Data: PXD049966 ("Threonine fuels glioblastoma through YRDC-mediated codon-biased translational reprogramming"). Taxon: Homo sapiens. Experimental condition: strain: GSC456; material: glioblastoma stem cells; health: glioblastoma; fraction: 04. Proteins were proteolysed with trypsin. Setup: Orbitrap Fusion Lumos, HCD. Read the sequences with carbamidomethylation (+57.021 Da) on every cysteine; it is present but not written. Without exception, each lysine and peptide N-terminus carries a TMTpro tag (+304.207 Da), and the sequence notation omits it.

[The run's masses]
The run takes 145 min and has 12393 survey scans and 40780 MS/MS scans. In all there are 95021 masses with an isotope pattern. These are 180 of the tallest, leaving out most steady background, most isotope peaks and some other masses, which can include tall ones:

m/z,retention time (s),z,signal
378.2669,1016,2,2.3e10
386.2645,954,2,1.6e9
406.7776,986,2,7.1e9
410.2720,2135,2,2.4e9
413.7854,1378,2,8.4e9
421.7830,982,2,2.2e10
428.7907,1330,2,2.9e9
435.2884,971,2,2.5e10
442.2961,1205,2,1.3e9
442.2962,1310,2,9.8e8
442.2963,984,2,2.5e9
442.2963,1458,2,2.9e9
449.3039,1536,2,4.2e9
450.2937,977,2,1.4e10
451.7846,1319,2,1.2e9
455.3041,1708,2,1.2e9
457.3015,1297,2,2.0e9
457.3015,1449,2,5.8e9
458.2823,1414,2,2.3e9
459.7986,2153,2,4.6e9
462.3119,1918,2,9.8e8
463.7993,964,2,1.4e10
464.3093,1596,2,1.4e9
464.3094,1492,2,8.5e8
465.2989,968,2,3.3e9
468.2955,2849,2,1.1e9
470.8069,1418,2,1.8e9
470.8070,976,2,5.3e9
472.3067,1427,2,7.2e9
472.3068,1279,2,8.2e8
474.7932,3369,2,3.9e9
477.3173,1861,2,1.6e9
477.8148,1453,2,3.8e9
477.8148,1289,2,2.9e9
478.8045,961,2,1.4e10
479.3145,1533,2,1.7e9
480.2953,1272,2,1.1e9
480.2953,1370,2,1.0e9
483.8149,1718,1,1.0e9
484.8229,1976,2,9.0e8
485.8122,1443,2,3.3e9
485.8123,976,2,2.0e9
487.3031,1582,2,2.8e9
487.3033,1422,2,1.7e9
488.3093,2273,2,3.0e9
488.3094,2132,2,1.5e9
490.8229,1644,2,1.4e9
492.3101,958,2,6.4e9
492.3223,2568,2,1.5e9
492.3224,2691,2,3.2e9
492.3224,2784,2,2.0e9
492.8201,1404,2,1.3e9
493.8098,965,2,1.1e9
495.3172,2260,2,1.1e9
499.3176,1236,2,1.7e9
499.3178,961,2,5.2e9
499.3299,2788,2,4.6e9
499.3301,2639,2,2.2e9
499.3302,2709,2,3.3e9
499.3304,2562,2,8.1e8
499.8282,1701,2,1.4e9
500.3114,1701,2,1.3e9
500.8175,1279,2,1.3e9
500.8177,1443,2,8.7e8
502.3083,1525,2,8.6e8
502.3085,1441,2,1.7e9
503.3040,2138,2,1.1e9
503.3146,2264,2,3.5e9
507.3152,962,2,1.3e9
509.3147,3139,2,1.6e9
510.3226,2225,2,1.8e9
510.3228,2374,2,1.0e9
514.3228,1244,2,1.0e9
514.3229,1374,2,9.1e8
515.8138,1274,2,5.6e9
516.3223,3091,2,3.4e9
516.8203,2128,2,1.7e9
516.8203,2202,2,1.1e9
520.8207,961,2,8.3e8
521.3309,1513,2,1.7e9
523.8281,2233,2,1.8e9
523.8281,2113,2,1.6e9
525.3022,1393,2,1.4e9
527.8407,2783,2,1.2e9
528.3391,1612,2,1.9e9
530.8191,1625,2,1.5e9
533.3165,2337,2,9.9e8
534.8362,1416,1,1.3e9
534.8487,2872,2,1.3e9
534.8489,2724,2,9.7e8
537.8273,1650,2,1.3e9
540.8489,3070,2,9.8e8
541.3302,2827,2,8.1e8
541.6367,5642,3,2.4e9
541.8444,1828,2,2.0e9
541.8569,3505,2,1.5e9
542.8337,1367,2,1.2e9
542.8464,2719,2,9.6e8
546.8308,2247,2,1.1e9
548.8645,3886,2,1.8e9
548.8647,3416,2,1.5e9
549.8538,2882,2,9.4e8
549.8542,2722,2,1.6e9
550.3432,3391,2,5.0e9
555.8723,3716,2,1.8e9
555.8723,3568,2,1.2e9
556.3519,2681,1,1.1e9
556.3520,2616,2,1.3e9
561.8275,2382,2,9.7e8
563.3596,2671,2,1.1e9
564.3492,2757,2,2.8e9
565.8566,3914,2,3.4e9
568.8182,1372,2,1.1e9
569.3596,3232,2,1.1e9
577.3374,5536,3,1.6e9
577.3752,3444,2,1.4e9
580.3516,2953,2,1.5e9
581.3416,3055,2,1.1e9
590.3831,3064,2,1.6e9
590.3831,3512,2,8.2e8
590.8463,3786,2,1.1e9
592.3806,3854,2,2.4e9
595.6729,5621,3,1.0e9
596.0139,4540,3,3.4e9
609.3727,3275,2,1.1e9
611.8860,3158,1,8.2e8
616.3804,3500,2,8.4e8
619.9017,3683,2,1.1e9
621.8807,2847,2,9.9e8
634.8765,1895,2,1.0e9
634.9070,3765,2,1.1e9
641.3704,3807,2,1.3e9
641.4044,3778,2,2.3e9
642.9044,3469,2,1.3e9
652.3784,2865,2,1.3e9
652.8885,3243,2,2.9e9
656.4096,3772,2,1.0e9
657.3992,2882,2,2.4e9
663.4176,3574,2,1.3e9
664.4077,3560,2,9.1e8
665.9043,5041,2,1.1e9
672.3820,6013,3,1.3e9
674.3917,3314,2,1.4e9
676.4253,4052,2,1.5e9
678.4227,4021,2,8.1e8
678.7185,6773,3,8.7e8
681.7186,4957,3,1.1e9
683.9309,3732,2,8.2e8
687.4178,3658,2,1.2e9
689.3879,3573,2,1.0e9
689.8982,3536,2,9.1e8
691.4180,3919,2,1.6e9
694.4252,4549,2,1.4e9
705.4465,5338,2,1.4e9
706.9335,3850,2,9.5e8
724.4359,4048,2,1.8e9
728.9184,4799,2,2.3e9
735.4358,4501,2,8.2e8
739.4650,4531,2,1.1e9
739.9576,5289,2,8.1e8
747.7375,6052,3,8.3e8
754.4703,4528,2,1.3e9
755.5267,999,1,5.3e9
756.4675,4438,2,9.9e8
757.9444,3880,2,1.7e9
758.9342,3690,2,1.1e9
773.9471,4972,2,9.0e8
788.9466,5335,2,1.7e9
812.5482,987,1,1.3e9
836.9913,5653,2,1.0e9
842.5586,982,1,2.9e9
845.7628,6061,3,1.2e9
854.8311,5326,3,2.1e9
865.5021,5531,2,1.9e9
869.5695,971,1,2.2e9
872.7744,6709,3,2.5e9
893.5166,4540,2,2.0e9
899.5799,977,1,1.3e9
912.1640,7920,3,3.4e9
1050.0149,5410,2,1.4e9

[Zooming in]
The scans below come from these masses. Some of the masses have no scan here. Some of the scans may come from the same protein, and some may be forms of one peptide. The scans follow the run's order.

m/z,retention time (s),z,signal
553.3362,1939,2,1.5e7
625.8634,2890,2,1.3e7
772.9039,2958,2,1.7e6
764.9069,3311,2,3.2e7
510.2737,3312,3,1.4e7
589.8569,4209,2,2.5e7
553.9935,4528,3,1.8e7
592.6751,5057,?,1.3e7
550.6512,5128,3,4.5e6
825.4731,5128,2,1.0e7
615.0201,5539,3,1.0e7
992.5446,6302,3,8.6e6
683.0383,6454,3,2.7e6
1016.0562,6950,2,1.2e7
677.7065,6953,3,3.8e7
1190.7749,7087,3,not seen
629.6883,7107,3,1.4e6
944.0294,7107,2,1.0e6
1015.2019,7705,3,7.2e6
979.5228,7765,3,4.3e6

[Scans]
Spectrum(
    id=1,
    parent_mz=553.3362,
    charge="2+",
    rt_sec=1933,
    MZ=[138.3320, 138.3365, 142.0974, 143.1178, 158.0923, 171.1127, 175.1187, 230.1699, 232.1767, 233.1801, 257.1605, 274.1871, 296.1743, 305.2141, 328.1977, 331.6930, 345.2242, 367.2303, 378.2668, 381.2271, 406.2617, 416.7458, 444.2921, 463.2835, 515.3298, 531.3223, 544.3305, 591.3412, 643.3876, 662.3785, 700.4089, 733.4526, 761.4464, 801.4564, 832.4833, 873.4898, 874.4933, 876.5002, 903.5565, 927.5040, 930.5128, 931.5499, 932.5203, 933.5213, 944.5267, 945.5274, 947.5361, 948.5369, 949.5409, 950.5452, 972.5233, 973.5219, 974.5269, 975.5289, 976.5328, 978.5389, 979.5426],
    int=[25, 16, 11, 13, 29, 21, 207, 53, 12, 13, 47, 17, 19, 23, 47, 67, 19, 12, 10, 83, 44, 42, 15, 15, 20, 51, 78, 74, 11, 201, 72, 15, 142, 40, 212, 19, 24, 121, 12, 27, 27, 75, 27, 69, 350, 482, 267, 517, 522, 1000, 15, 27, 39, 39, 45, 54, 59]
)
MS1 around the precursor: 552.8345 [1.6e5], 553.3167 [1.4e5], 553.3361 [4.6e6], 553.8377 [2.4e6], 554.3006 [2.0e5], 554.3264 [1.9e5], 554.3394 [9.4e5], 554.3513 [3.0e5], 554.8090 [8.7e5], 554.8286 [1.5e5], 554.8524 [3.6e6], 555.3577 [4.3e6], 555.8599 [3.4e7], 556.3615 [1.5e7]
Plausible peptides:
#1 TGQAVAVR [99%]
From: C-terminal-binding protein 2 (CTBP2, P56545)
Fragment assignments: y1-NH3 158.0923; y1 175.1187; y2-NH3 257.1605; y2 274.1871; intact tag 305.2141; y3-NH3 328.1977; y3 345.2242; a1 378.2668; b1 406.2617; y4 444.2921; b2 463.2835; y5 515.3298; parent-H2O++ 544.3305; b3 591.3412; y6 643.3876; b4 662.3785; y7 700.4089; a5 733.4526; b5 761.4464; b6 832.4833; a7 903.5565; b7 931.5499

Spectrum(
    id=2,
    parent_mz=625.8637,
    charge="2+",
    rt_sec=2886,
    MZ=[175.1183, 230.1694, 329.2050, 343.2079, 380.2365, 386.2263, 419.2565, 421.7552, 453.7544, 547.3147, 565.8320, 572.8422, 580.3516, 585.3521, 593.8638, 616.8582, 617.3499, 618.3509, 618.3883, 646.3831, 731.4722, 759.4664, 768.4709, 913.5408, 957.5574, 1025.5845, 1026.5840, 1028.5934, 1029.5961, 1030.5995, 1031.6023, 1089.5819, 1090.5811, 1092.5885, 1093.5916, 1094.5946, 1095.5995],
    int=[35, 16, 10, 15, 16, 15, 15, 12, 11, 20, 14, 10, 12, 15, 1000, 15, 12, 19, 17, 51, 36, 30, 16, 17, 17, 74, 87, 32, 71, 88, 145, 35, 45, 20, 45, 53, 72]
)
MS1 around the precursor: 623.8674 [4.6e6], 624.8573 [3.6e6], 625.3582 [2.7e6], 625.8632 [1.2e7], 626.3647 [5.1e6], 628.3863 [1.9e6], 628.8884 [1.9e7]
Plausible peptides:
#1 NGAVIM[Oxidation]AVR [90%]
From: Peroxiredoxin-like 2A (PRXL2A, Q9BRX8)
Fragment assignments: y1 175.1183; b1 419.2565; b3 547.3147; parent-CH4SO++ 593.8638; parent-H2O++ 616.8582; parent-NH3++ 617.3499; a4 618.3883; b4 646.3831; a5 731.4722; b5 759.4664; y8-CH4SO 768.4709; b7-CH4SO 913.5408

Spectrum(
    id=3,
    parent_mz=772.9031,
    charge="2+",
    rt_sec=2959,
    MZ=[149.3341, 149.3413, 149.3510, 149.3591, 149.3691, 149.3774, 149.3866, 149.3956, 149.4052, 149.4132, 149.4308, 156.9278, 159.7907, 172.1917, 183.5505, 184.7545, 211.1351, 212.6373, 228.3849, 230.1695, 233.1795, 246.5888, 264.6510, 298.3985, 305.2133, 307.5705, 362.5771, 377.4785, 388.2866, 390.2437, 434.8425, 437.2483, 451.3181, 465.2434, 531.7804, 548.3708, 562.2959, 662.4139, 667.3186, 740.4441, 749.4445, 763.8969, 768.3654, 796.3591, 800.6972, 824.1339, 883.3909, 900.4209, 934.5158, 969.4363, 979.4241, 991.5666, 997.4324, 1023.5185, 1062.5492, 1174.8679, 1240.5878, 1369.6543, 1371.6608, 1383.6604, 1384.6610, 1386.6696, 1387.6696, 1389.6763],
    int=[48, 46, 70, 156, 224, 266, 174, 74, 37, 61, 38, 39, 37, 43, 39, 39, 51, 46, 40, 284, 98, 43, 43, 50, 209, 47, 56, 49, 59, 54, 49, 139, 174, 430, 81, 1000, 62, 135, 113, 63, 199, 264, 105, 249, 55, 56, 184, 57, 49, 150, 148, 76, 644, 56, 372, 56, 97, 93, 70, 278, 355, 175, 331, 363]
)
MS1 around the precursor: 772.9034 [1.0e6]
Plausible peptides:
#1 CW[Oxidation]ESNPK [90%]
From: Beta-hexosaminidase subunit beta (HEXB, P07686)
Fragment assignments: intact tag 305.2133; a1 437.2483; y1 451.3181; b1 465.2434; y6-H2O++ 531.7804; y2 548.3708; y3 662.4139; b2 667.3186; y4 749.4445; parent-H2O++ 763.8969; a3 768.3654; b3 796.3591; b4 883.3909; a5 969.4363; b5-H2O 979.4241; b5 997.4324; y6-H2O 1062.5492

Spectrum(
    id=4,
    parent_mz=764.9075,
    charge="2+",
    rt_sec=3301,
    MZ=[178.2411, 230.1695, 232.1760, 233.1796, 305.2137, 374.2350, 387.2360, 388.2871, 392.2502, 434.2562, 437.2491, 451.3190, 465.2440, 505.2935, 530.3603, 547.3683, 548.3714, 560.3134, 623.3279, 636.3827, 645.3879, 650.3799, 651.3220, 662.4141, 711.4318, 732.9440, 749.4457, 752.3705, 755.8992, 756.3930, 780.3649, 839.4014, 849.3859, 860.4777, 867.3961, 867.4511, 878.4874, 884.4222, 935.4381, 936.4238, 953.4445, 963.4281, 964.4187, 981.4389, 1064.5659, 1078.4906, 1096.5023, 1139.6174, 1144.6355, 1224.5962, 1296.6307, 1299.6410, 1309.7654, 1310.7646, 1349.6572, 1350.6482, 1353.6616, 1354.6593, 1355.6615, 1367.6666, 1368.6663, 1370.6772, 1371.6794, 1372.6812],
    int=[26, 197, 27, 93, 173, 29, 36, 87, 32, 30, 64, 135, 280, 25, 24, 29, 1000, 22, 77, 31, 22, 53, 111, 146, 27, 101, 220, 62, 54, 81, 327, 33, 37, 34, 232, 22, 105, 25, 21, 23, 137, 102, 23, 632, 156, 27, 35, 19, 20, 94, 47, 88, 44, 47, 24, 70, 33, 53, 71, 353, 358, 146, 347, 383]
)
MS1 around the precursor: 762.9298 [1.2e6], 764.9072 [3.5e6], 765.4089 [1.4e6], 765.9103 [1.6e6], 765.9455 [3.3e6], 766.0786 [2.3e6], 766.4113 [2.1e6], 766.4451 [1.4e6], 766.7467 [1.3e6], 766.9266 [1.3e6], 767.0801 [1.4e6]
Relative to scan 3, the neutral mass is about 15.99 Da lighter. Shared peaks include that scan's b1, y1, y2, y3 and y4. Moved by the same mass: that scan's b2 to 651.3220, b3 to 780.3649, b4 to 867.3961, b5 to 981.4389.
Plausible peptides:
#1 CWESNPK [99%]
From: Beta-hexosaminidase subunit beta (HEXB, P07686)
Fragment assignments: intact tag 305.2137; a1 437.2491; y1 451.3190; b1 465.2440; y2-H2O 530.3603; y2 548.3714; a2 623.3279; y3-NH3 645.3879; b2 651.3220; y3 662.4141; y4 749.4457; a3 752.3705; parent-H2O++ 755.8992; parent-NH3++ 756.3930; b3 780.3649; a4 839.4014; b4-H2O 849.3859; y5-H2O 860.4777; b4 867.3961; y5 878.4874; a5 953.4445; b5-H2O 963.4281; b5-NH3 964.4187; b5 981.4389; y6 1064.5659; b6 1078.4906

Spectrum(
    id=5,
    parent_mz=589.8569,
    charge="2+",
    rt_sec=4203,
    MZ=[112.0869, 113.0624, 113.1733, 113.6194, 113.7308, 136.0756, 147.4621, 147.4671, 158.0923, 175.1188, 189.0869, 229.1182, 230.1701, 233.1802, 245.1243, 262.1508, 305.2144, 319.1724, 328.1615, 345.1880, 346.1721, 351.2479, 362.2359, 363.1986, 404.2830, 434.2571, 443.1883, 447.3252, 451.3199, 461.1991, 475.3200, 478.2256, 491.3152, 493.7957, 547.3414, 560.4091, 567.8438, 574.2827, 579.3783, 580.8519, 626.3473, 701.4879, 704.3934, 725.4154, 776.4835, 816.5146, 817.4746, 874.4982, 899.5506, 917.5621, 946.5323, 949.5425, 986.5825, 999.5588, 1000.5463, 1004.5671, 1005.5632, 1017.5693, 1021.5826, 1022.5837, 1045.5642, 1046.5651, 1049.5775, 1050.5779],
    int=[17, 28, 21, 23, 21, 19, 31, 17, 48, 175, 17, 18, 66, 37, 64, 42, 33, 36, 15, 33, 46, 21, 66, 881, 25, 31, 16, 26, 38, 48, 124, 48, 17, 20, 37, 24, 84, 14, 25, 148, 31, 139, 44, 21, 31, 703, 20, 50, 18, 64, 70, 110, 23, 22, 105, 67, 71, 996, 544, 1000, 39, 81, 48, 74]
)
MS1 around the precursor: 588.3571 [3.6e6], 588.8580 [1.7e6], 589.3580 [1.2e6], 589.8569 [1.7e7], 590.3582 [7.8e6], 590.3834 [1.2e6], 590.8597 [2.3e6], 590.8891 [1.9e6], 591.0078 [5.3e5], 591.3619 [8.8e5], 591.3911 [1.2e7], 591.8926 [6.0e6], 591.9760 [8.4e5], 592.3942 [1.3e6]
Plausible peptides:
#1 GLLLDTSR [50%]
#2 GILIDTSR [50%]
I/L variants: identical fragment masses.
From: Beta-hexosaminidase subunit beta (HEXB, P07686) (or a close relative)
Fragment assignments, taking the likeliest candidate: immonium R-NH3 112.0869; y1-NH3 158.0923; y1 175.1188; int TS 189.0869; int LD 229.1182; y2-NH3 245.1243; y2 262.1508; intact tag 305.2144; y3-H2O 345.1880; y3-NH3 346.1721; b1 362.2359; y3 363.1986; a2 447.3252; y4-NH3 461.1991; b2 475.3200; y4 478.2256; a3 560.4091; y5-NH3 574.2827; parent-H2O++ 580.8519; b4 701.4879; y6 704.3934; b5 816.5146; y7 817.4746; b6-H2O 899.5506; b6 917.5621; b7-H2O 986.5825

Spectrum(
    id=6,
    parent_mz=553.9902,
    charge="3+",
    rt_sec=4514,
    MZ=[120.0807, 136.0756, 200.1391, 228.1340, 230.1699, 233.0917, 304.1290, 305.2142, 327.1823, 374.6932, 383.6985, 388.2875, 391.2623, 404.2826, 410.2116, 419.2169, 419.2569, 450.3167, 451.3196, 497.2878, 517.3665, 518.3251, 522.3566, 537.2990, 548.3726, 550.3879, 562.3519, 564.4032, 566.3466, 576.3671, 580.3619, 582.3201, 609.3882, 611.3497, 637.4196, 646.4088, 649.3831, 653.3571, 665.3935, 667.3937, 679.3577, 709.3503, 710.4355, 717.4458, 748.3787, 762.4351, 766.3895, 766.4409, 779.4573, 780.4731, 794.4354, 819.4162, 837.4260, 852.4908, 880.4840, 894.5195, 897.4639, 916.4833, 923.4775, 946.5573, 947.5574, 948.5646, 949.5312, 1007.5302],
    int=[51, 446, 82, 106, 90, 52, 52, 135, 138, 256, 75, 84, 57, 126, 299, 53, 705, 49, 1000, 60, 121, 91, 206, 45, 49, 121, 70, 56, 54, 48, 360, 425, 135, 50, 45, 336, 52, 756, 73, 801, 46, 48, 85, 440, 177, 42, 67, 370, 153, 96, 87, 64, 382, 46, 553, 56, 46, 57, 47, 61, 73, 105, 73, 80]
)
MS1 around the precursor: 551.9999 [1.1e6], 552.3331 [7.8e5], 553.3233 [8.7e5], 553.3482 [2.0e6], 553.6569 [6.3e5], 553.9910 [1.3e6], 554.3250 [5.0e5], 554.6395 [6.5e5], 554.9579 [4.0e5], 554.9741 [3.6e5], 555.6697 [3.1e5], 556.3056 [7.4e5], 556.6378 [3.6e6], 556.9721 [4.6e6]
Plausible peptides:
#1 NYALNISEK [99%]
From: Transmembrane channel-like protein 7 (TMC7, Q7Z402)
Fragment assignments: immonium Y 136.0756; int LN-CO 200.1391; int LN 228.1340; intact tag 305.2142; a1 391.2623; b1 419.2569; y1 451.3196; y2-H2O 562.3519; y2 580.3619; b2 582.3201; y3-H2O 649.3831; b3 653.3571; y3 667.3937; b4 766.4409; y4 780.4731; a5 852.4908; b5 880.4840; y5 894.5195

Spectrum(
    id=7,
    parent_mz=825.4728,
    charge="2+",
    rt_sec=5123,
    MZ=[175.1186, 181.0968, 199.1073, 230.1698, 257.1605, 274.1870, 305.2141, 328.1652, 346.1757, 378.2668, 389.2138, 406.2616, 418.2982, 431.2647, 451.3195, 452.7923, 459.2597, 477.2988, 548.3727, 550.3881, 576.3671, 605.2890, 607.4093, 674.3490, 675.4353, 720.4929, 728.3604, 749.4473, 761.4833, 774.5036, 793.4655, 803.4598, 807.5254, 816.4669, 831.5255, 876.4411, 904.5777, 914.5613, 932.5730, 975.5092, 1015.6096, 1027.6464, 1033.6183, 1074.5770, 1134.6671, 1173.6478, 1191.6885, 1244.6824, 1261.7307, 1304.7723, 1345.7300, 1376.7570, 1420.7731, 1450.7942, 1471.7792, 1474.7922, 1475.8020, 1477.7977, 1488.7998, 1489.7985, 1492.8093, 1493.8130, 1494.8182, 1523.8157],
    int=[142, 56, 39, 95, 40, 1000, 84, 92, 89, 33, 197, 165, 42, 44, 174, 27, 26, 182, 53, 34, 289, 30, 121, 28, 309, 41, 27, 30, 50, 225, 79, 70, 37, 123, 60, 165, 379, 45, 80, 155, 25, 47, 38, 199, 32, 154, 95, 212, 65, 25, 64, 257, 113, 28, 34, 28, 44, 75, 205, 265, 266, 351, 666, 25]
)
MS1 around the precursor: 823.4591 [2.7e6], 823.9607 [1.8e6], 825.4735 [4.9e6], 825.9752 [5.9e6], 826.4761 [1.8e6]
Plausible peptides:
#1 TAVVVGTITDDVR [99%]
From: Large ribosomal subunit protein eL18 (RPL18, Q07020)
Fragment assignments: y1 175.1186; y2-NH3 257.1605; y2 274.1870; intact tag 305.2141; a1 378.2668; y3 389.2138; b1 406.2616; b2 477.2988; a3 548.3727; b3 576.3671; y5 605.2890; b4 675.4353; b5 774.5036; parent-H2O++ 816.4669; b6 831.5255; y8 876.4411; a7 904.5777; b7-H2O 914.5613; b7 932.5730; y9 975.5092; b8-H2O 1027.6464; y10 1074.5770; y11 1173.6478; y12 1244.6824; b10 1261.7307; b11 1376.7570

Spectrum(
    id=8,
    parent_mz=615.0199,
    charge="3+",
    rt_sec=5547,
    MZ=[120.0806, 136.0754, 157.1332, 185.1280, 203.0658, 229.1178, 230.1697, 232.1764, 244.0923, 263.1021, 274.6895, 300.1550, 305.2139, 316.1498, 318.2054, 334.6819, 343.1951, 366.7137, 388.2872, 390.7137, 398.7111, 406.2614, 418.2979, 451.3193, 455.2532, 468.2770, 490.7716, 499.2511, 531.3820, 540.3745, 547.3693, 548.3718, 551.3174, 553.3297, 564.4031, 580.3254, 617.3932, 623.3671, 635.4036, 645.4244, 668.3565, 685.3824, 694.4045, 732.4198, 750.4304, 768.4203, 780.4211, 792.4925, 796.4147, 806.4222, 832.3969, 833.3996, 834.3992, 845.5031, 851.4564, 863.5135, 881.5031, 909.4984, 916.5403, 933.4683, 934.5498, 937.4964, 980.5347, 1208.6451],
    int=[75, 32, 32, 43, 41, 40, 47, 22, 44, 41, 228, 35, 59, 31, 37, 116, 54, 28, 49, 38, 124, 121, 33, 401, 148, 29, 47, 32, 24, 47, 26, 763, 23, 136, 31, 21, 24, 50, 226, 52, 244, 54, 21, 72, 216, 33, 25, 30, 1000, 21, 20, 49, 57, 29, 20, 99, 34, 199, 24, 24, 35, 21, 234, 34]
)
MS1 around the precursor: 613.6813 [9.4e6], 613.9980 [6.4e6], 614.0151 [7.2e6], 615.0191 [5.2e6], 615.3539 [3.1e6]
Plausible peptides:
#1 TFDQLALDSPK [99%]
From: Large ribosomal subunit protein eL18 (RPL18, Q07020)
Fragment assignments: immonium F 120.0806; int LA-CO 157.1332; int LA 185.1280; int DS 203.0658; int LD 229.1178; int DQ 244.0923; int FD 263.1021; y2++ 274.6895; int ALD 300.1550; intact tag 305.2139; int LDS 316.1498; y3++ 318.2054; y4-H2O++ 366.7137; b1 406.2614; y1 451.3193; y2 548.3718; b2 553.3297; y3-H2O 617.3932; y3 635.4036; b3 668.3565; y4-H2O 732.4198; y4 750.4304; a4 768.4203; b4 796.4147; y5-H2O 845.5031; y5 863.5135; a5 881.5031; b5 909.4984; y6-H2O 916.5403; y6 934.5498; b6 980.5347; b8 1208.6451

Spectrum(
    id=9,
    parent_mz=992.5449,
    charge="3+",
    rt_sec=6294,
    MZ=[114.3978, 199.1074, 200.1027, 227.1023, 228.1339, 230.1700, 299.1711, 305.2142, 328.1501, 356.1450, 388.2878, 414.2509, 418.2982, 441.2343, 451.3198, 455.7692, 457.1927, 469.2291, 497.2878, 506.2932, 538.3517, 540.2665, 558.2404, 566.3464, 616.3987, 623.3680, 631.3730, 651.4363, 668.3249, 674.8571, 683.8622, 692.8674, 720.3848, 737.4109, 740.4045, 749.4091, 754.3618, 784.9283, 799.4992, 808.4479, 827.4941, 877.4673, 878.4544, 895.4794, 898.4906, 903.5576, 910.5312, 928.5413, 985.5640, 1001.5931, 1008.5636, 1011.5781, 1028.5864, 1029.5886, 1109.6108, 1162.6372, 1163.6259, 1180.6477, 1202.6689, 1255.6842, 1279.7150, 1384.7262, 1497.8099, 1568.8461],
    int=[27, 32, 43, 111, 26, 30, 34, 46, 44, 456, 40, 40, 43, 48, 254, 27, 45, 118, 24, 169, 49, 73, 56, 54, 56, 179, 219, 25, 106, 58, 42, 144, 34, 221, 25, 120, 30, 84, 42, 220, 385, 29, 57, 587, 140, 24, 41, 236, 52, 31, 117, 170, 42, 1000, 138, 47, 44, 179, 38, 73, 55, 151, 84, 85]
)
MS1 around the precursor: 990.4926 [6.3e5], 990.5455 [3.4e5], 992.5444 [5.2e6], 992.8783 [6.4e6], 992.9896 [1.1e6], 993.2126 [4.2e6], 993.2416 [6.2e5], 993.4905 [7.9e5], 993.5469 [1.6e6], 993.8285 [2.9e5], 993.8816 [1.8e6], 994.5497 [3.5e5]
Plausible peptides: no reliable match

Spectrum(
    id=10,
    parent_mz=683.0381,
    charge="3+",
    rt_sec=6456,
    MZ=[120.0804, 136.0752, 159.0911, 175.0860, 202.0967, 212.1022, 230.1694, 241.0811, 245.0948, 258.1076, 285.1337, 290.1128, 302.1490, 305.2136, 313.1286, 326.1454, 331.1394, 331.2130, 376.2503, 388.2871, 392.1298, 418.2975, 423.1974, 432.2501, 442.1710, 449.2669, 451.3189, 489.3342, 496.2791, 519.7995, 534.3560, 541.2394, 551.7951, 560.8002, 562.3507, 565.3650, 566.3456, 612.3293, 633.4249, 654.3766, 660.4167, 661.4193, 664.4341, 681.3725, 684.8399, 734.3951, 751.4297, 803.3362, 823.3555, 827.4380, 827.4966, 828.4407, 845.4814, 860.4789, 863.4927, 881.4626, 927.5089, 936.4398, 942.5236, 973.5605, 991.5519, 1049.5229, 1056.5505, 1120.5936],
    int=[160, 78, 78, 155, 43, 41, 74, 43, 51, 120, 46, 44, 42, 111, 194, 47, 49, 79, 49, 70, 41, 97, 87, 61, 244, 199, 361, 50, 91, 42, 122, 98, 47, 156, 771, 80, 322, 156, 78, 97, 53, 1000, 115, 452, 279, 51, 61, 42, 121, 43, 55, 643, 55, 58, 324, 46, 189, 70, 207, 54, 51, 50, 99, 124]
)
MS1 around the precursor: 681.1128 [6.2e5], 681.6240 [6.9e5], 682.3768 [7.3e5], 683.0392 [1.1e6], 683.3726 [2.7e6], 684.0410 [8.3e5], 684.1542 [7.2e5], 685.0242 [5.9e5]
Plausible peptides:
#1 GSIVW[Oxidation]QEVFDDK [90%]
From: Beta-hexosaminidase subunit beta (HEXB, P07686)
Fragment assignments: immonium F 120.0804; immonium W 159.0911; int QE 258.1076; int VW[Oxidation] 302.1490; intact tag 305.2136; int W[Oxidation]Q 331.1394; b2 449.2669; y1 451.3189; a3 534.3560; b3 562.3507; y2 566.3456; a4 633.4249; b4 661.4193; y3 681.3725; y8-H2O++ 684.8399; y4 828.4407; b5-H2O 845.4814; b5 863.4927; y5 927.5089; b6 991.5519; y6 1056.5505; b7 1120.5936

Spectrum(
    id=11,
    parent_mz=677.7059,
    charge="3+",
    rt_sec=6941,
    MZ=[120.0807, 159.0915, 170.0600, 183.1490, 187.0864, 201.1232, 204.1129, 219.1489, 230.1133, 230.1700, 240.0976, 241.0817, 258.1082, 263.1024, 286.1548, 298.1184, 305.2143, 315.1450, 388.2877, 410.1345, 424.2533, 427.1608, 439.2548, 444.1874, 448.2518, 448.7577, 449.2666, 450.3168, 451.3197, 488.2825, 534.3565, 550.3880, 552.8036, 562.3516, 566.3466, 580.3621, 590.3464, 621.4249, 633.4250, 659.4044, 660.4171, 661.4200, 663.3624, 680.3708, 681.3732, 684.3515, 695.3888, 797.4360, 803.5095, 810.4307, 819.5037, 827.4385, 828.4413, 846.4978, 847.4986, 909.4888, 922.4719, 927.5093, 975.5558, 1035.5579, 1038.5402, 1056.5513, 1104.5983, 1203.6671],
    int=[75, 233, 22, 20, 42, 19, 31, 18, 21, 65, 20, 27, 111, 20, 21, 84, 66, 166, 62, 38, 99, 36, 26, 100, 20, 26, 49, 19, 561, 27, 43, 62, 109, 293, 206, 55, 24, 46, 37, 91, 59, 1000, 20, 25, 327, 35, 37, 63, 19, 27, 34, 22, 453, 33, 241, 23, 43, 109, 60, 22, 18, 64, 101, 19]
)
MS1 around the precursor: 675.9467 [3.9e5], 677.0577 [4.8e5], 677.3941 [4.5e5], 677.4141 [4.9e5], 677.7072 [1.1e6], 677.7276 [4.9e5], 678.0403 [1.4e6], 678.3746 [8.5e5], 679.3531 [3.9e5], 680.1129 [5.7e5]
Compared with scan 10, this peptide measures about 16.00 Da lighter. Shared peaks include scan 10's b3, b4, y1, y2, y3, y4, y5 and y6. Shifted by that mass: that scan's b5 to 847.4986, b6 to 975.5558, b7 to 1104.5983.
Plausible peptides:
#1 GSIVWQEVFDDK [99%]
From: Beta-hexosaminidase subunit beta (HEXB, P07686)
Fragment assignments: immonium F 120.0807; immonium W 159.0915; int SI 201.1232; int QE-CO 230.1133; int QE-H2O 240.0976; int QE 258.1082; int FD 263.1024; int VW 286.1548; intact tag 305.2143; int WQ 315.1450; int WQE 444.1874; b2 449.2666; y1 451.3197; a3 534.3565; b3 562.3516; y2 566.3466; a4 633.4250; b4 661.4200; y3-H2O 663.3624; y3 681.3732; y4-H2O 810.4307; a5 819.5037; y4 828.4413; b5 847.4986; y5 927.5093; b6 975.5558; y6-H2O 1038.5402; y6 1056.5513; b7 1104.5983; b8 1203.6671

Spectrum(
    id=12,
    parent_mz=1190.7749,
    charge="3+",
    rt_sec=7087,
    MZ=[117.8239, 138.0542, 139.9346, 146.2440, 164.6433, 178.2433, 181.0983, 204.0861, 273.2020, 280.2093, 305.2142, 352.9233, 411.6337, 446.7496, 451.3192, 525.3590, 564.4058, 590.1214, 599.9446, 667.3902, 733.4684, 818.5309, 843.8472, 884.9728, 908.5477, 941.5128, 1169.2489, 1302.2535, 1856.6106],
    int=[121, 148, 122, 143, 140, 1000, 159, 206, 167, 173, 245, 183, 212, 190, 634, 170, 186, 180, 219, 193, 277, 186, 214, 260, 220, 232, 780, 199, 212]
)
Plausible peptides: unknown

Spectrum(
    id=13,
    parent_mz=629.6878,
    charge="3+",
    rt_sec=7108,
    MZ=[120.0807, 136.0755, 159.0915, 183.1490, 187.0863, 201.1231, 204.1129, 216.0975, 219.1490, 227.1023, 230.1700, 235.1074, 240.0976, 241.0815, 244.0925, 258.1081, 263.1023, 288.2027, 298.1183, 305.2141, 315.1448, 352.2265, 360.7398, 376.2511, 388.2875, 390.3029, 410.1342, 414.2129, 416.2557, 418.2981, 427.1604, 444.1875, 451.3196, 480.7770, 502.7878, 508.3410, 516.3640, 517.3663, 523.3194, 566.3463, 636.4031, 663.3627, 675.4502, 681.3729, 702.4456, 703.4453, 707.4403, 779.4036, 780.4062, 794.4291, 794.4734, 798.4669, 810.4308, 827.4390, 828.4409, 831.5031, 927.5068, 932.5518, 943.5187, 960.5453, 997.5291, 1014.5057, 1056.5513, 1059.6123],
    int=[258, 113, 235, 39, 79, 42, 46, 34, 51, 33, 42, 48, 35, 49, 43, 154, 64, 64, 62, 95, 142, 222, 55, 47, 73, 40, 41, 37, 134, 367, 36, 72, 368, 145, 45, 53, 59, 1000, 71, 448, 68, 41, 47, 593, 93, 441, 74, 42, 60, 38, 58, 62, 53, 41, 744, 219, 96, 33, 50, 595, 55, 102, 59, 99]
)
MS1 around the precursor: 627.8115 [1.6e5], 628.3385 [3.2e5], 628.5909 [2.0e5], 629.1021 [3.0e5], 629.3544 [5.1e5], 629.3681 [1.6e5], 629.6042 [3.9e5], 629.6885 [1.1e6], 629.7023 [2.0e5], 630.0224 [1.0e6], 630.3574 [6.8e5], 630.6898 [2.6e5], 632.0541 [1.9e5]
Against scan 11, the neutral mass is about 144.05 Da lighter. Recurring here: that scan's y1, y2, y3, y4, y5 and y6. Moved by the same mass: that scan's b3 to 418.2981 (b1 here), b4 to 517.3663 (b2 here), b5 to 703.4453 (b3 here), b6 to 831.5031 (b4 here), b7 to 960.5453 (b5 here).
Plausible peptides:
#1 IVWQEVFDDK [99%]
From: Beta-hexosaminidase subunit beta (HEXB, P07686)
Fragment assignments: immonium F 120.0807; immonium W 159.0915; int FD-CO 235.1074; int QE-H2O 240.0976; int QE 258.1081; int FD 263.1023; intact tag 305.2141; int WQ 315.1448; a1 390.3029; int VWQ 414.2129; b1 418.2981; int WQE 444.1875; y1 451.3196; b2 517.3663; y2 566.3463; y3-H2O 663.3627; a3 675.4502; y3 681.3729; b3 703.4453; y4-H2O 810.4308; y4 828.4409; b4 831.5031; y5 927.5068; a5 932.5518; b5-NH3 943.5187; b5 960.5453; y6 1056.5513; b6 1059.6123

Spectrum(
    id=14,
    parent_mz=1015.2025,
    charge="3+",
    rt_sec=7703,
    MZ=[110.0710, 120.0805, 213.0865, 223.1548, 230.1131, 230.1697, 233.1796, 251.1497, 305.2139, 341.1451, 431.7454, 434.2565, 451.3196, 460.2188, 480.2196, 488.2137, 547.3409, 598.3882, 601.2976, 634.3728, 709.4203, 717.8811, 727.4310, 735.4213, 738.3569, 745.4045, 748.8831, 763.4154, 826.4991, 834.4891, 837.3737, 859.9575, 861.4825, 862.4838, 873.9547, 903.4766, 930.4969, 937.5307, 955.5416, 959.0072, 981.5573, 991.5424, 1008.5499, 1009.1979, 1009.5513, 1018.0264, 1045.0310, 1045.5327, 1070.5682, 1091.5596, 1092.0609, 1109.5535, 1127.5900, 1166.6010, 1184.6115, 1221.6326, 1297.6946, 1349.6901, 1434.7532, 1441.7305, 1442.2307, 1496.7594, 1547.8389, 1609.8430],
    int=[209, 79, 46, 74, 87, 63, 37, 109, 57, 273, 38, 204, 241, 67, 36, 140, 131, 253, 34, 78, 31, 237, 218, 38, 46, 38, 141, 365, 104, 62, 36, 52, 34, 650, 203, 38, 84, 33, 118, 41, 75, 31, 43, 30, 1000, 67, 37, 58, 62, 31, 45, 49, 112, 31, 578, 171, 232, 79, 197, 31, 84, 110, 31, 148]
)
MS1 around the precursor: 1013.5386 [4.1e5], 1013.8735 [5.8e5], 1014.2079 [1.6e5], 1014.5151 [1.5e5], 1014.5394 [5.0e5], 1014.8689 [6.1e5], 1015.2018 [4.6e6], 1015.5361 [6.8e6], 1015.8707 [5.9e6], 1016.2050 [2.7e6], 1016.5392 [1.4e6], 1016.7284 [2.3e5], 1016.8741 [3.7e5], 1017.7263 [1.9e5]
Plausible peptides:
#1 EISEVFPDQFIHLGGDEVEFK [99%]
From: Beta-hexosaminidase subunit beta (HEXB, P07686)
Fragment assignments: immonium H 110.0710; immonium F 120.0805; int PD 213.0865; int IH-CO 223.1548; int IH 251.1497; intact tag 305.2139; int PDQ 341.1451; b1 434.2565; y1 451.3196; int FPDQ 488.2137; b2 547.3409; y2 598.3882; int PDQFI 601.2976; b3 634.3728; y3-H2O 709.4203; y10++ 717.8811; y3 727.4310; a4 735.4213; int PDQFIH 738.3569; b4-H2O 745.4045; b4 763.4154; y4 826.4991; a5 834.4891; b5 862.4838; b12++ 873.9547; y13-NH3++ 903.4766; b13++ 930.4969; y5-H2O 937.5307; y5 955.5416; b14++ 959.0072; a6 981.5573; b6-H2O 991.5424; parent-H2O+++ 1009.1979; b6 1009.5513; y15++ 1018.0264; b16++ 1045.0310; b16++ isotope 1045.5327; y6 1070.5682; y16++ 1091.5596; y16++ isotope 1092.0609; b17++ 1109.5535; y7 1127.5900; y8-H2O 1166.6010; y8 1184.6115; b8 1221.6326; y9 1297.6946; b9 1349.6901; y10 1434.7532; b10 1496.7594; y11 1547.8389; b11 1609.8430

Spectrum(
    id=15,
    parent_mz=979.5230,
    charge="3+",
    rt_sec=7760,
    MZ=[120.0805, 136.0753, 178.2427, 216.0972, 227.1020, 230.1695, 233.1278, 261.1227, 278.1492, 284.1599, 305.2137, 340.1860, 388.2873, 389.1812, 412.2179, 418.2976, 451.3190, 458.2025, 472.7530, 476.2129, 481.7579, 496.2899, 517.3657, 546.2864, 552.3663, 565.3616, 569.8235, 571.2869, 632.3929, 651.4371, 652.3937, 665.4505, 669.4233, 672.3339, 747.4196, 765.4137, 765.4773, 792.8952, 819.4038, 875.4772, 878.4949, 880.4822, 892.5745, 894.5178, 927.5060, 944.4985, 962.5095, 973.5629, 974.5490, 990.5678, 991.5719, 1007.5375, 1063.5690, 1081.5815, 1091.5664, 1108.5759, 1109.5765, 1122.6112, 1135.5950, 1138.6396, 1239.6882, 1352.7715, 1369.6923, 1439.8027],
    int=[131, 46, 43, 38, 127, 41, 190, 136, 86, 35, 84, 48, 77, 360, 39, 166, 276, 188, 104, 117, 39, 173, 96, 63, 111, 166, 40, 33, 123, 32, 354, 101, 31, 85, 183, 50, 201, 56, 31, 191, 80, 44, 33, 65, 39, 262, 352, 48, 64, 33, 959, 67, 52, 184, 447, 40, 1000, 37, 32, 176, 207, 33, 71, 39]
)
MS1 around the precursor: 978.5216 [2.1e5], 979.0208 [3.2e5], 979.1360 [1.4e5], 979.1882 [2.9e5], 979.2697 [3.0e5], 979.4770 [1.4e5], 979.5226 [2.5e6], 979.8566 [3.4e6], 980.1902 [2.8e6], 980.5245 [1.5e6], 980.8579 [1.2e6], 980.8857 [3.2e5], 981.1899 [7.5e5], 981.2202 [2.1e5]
Plausible peptides:
#1 IVDDQSFPYQSITFPELSNK [99%]
From: Beta-hexosaminidase subunit beta (HEXB, P07686)
Fragment assignments: immonium F 120.0805; immonium Y 136.0753; int QS 216.0972; int PE 227.1020; int PY-CO 233.1278; int PY 261.1227; intact tag 305.2137; int PEL 340.1860; int PYQ 389.1812; b1 418.2976; y1 451.3190; int PYQS 476.2129; y6++ 496.2899; b2 517.3657; y2 565.3616; y7++ 569.8235; b3 632.3929; y3 652.3937; b4 747.4196; y4 765.4773; b5 875.4772; y5 894.5178; b6-H2O 944.4985; b6 962.5095; y6-H2O 973.5629; y6-NH3 974.5490; y6 991.5719; a7 1081.5815; b7-H2O 1091.5664; b7 1109.5765; y7 1138.6396; y8 1239.6882; y9 1352.7715; b9 1369.6923; y10 1439.8027

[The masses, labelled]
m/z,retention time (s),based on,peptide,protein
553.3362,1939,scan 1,TGQAVAVR,CTBP2
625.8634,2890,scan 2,NGAVIM[Oxidation]AVR,PRXL2A
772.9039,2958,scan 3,CW[Oxidation]ESNPK,HEXB
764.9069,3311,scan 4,CWESNPK,HEXB
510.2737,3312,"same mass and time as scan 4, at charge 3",CWESNPK,HEXB
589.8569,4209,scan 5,GLLLDTSR (I or L uncertain),HEXB (or a close relative)
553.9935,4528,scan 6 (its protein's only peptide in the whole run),NYALNISEK,TMC7 (rests on one peptide)
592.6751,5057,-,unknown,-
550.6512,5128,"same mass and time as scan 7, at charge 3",TAVVVGTITDDVR,RPL18
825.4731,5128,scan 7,TAVVVGTITDDVR,RPL18
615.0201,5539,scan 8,TFDQLALDSPK,RPL18
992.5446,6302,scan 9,unknown,-
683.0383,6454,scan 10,GSIVW[Oxidation]QEVFDDK,HEXB
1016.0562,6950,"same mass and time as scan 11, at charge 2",GSIVWQEVFDDK,HEXB
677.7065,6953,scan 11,GSIVWQEVFDDK,HEXB
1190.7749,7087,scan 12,unknown,-
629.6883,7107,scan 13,IVWQEVFDDK,HEXB
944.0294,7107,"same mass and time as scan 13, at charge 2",IVWQEVFDDK,HEXB
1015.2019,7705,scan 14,EISEVFPDQFIHLGGDEVEFK,HEXB
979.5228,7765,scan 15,IVDDQSFPYQSITFPELSNK,HEXB

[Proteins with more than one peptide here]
- Scans 3, 4, 5, 10, 11, 13, 14 and 15: 6 peptides of Beta-hexosaminidase subunit beta (HEXB, P07686). These scans cover residues 204-211, 238-257, 339-366 and 401-412 of its 556 residues. 1 of the peptides could also come from a close relative.
- Scans 7 and 8: 2 peptides of Large ribosomal subunit protein eL18 (RPL18, Q07020). These scans cover residues 79-91 and 122-132 of its 188 residues.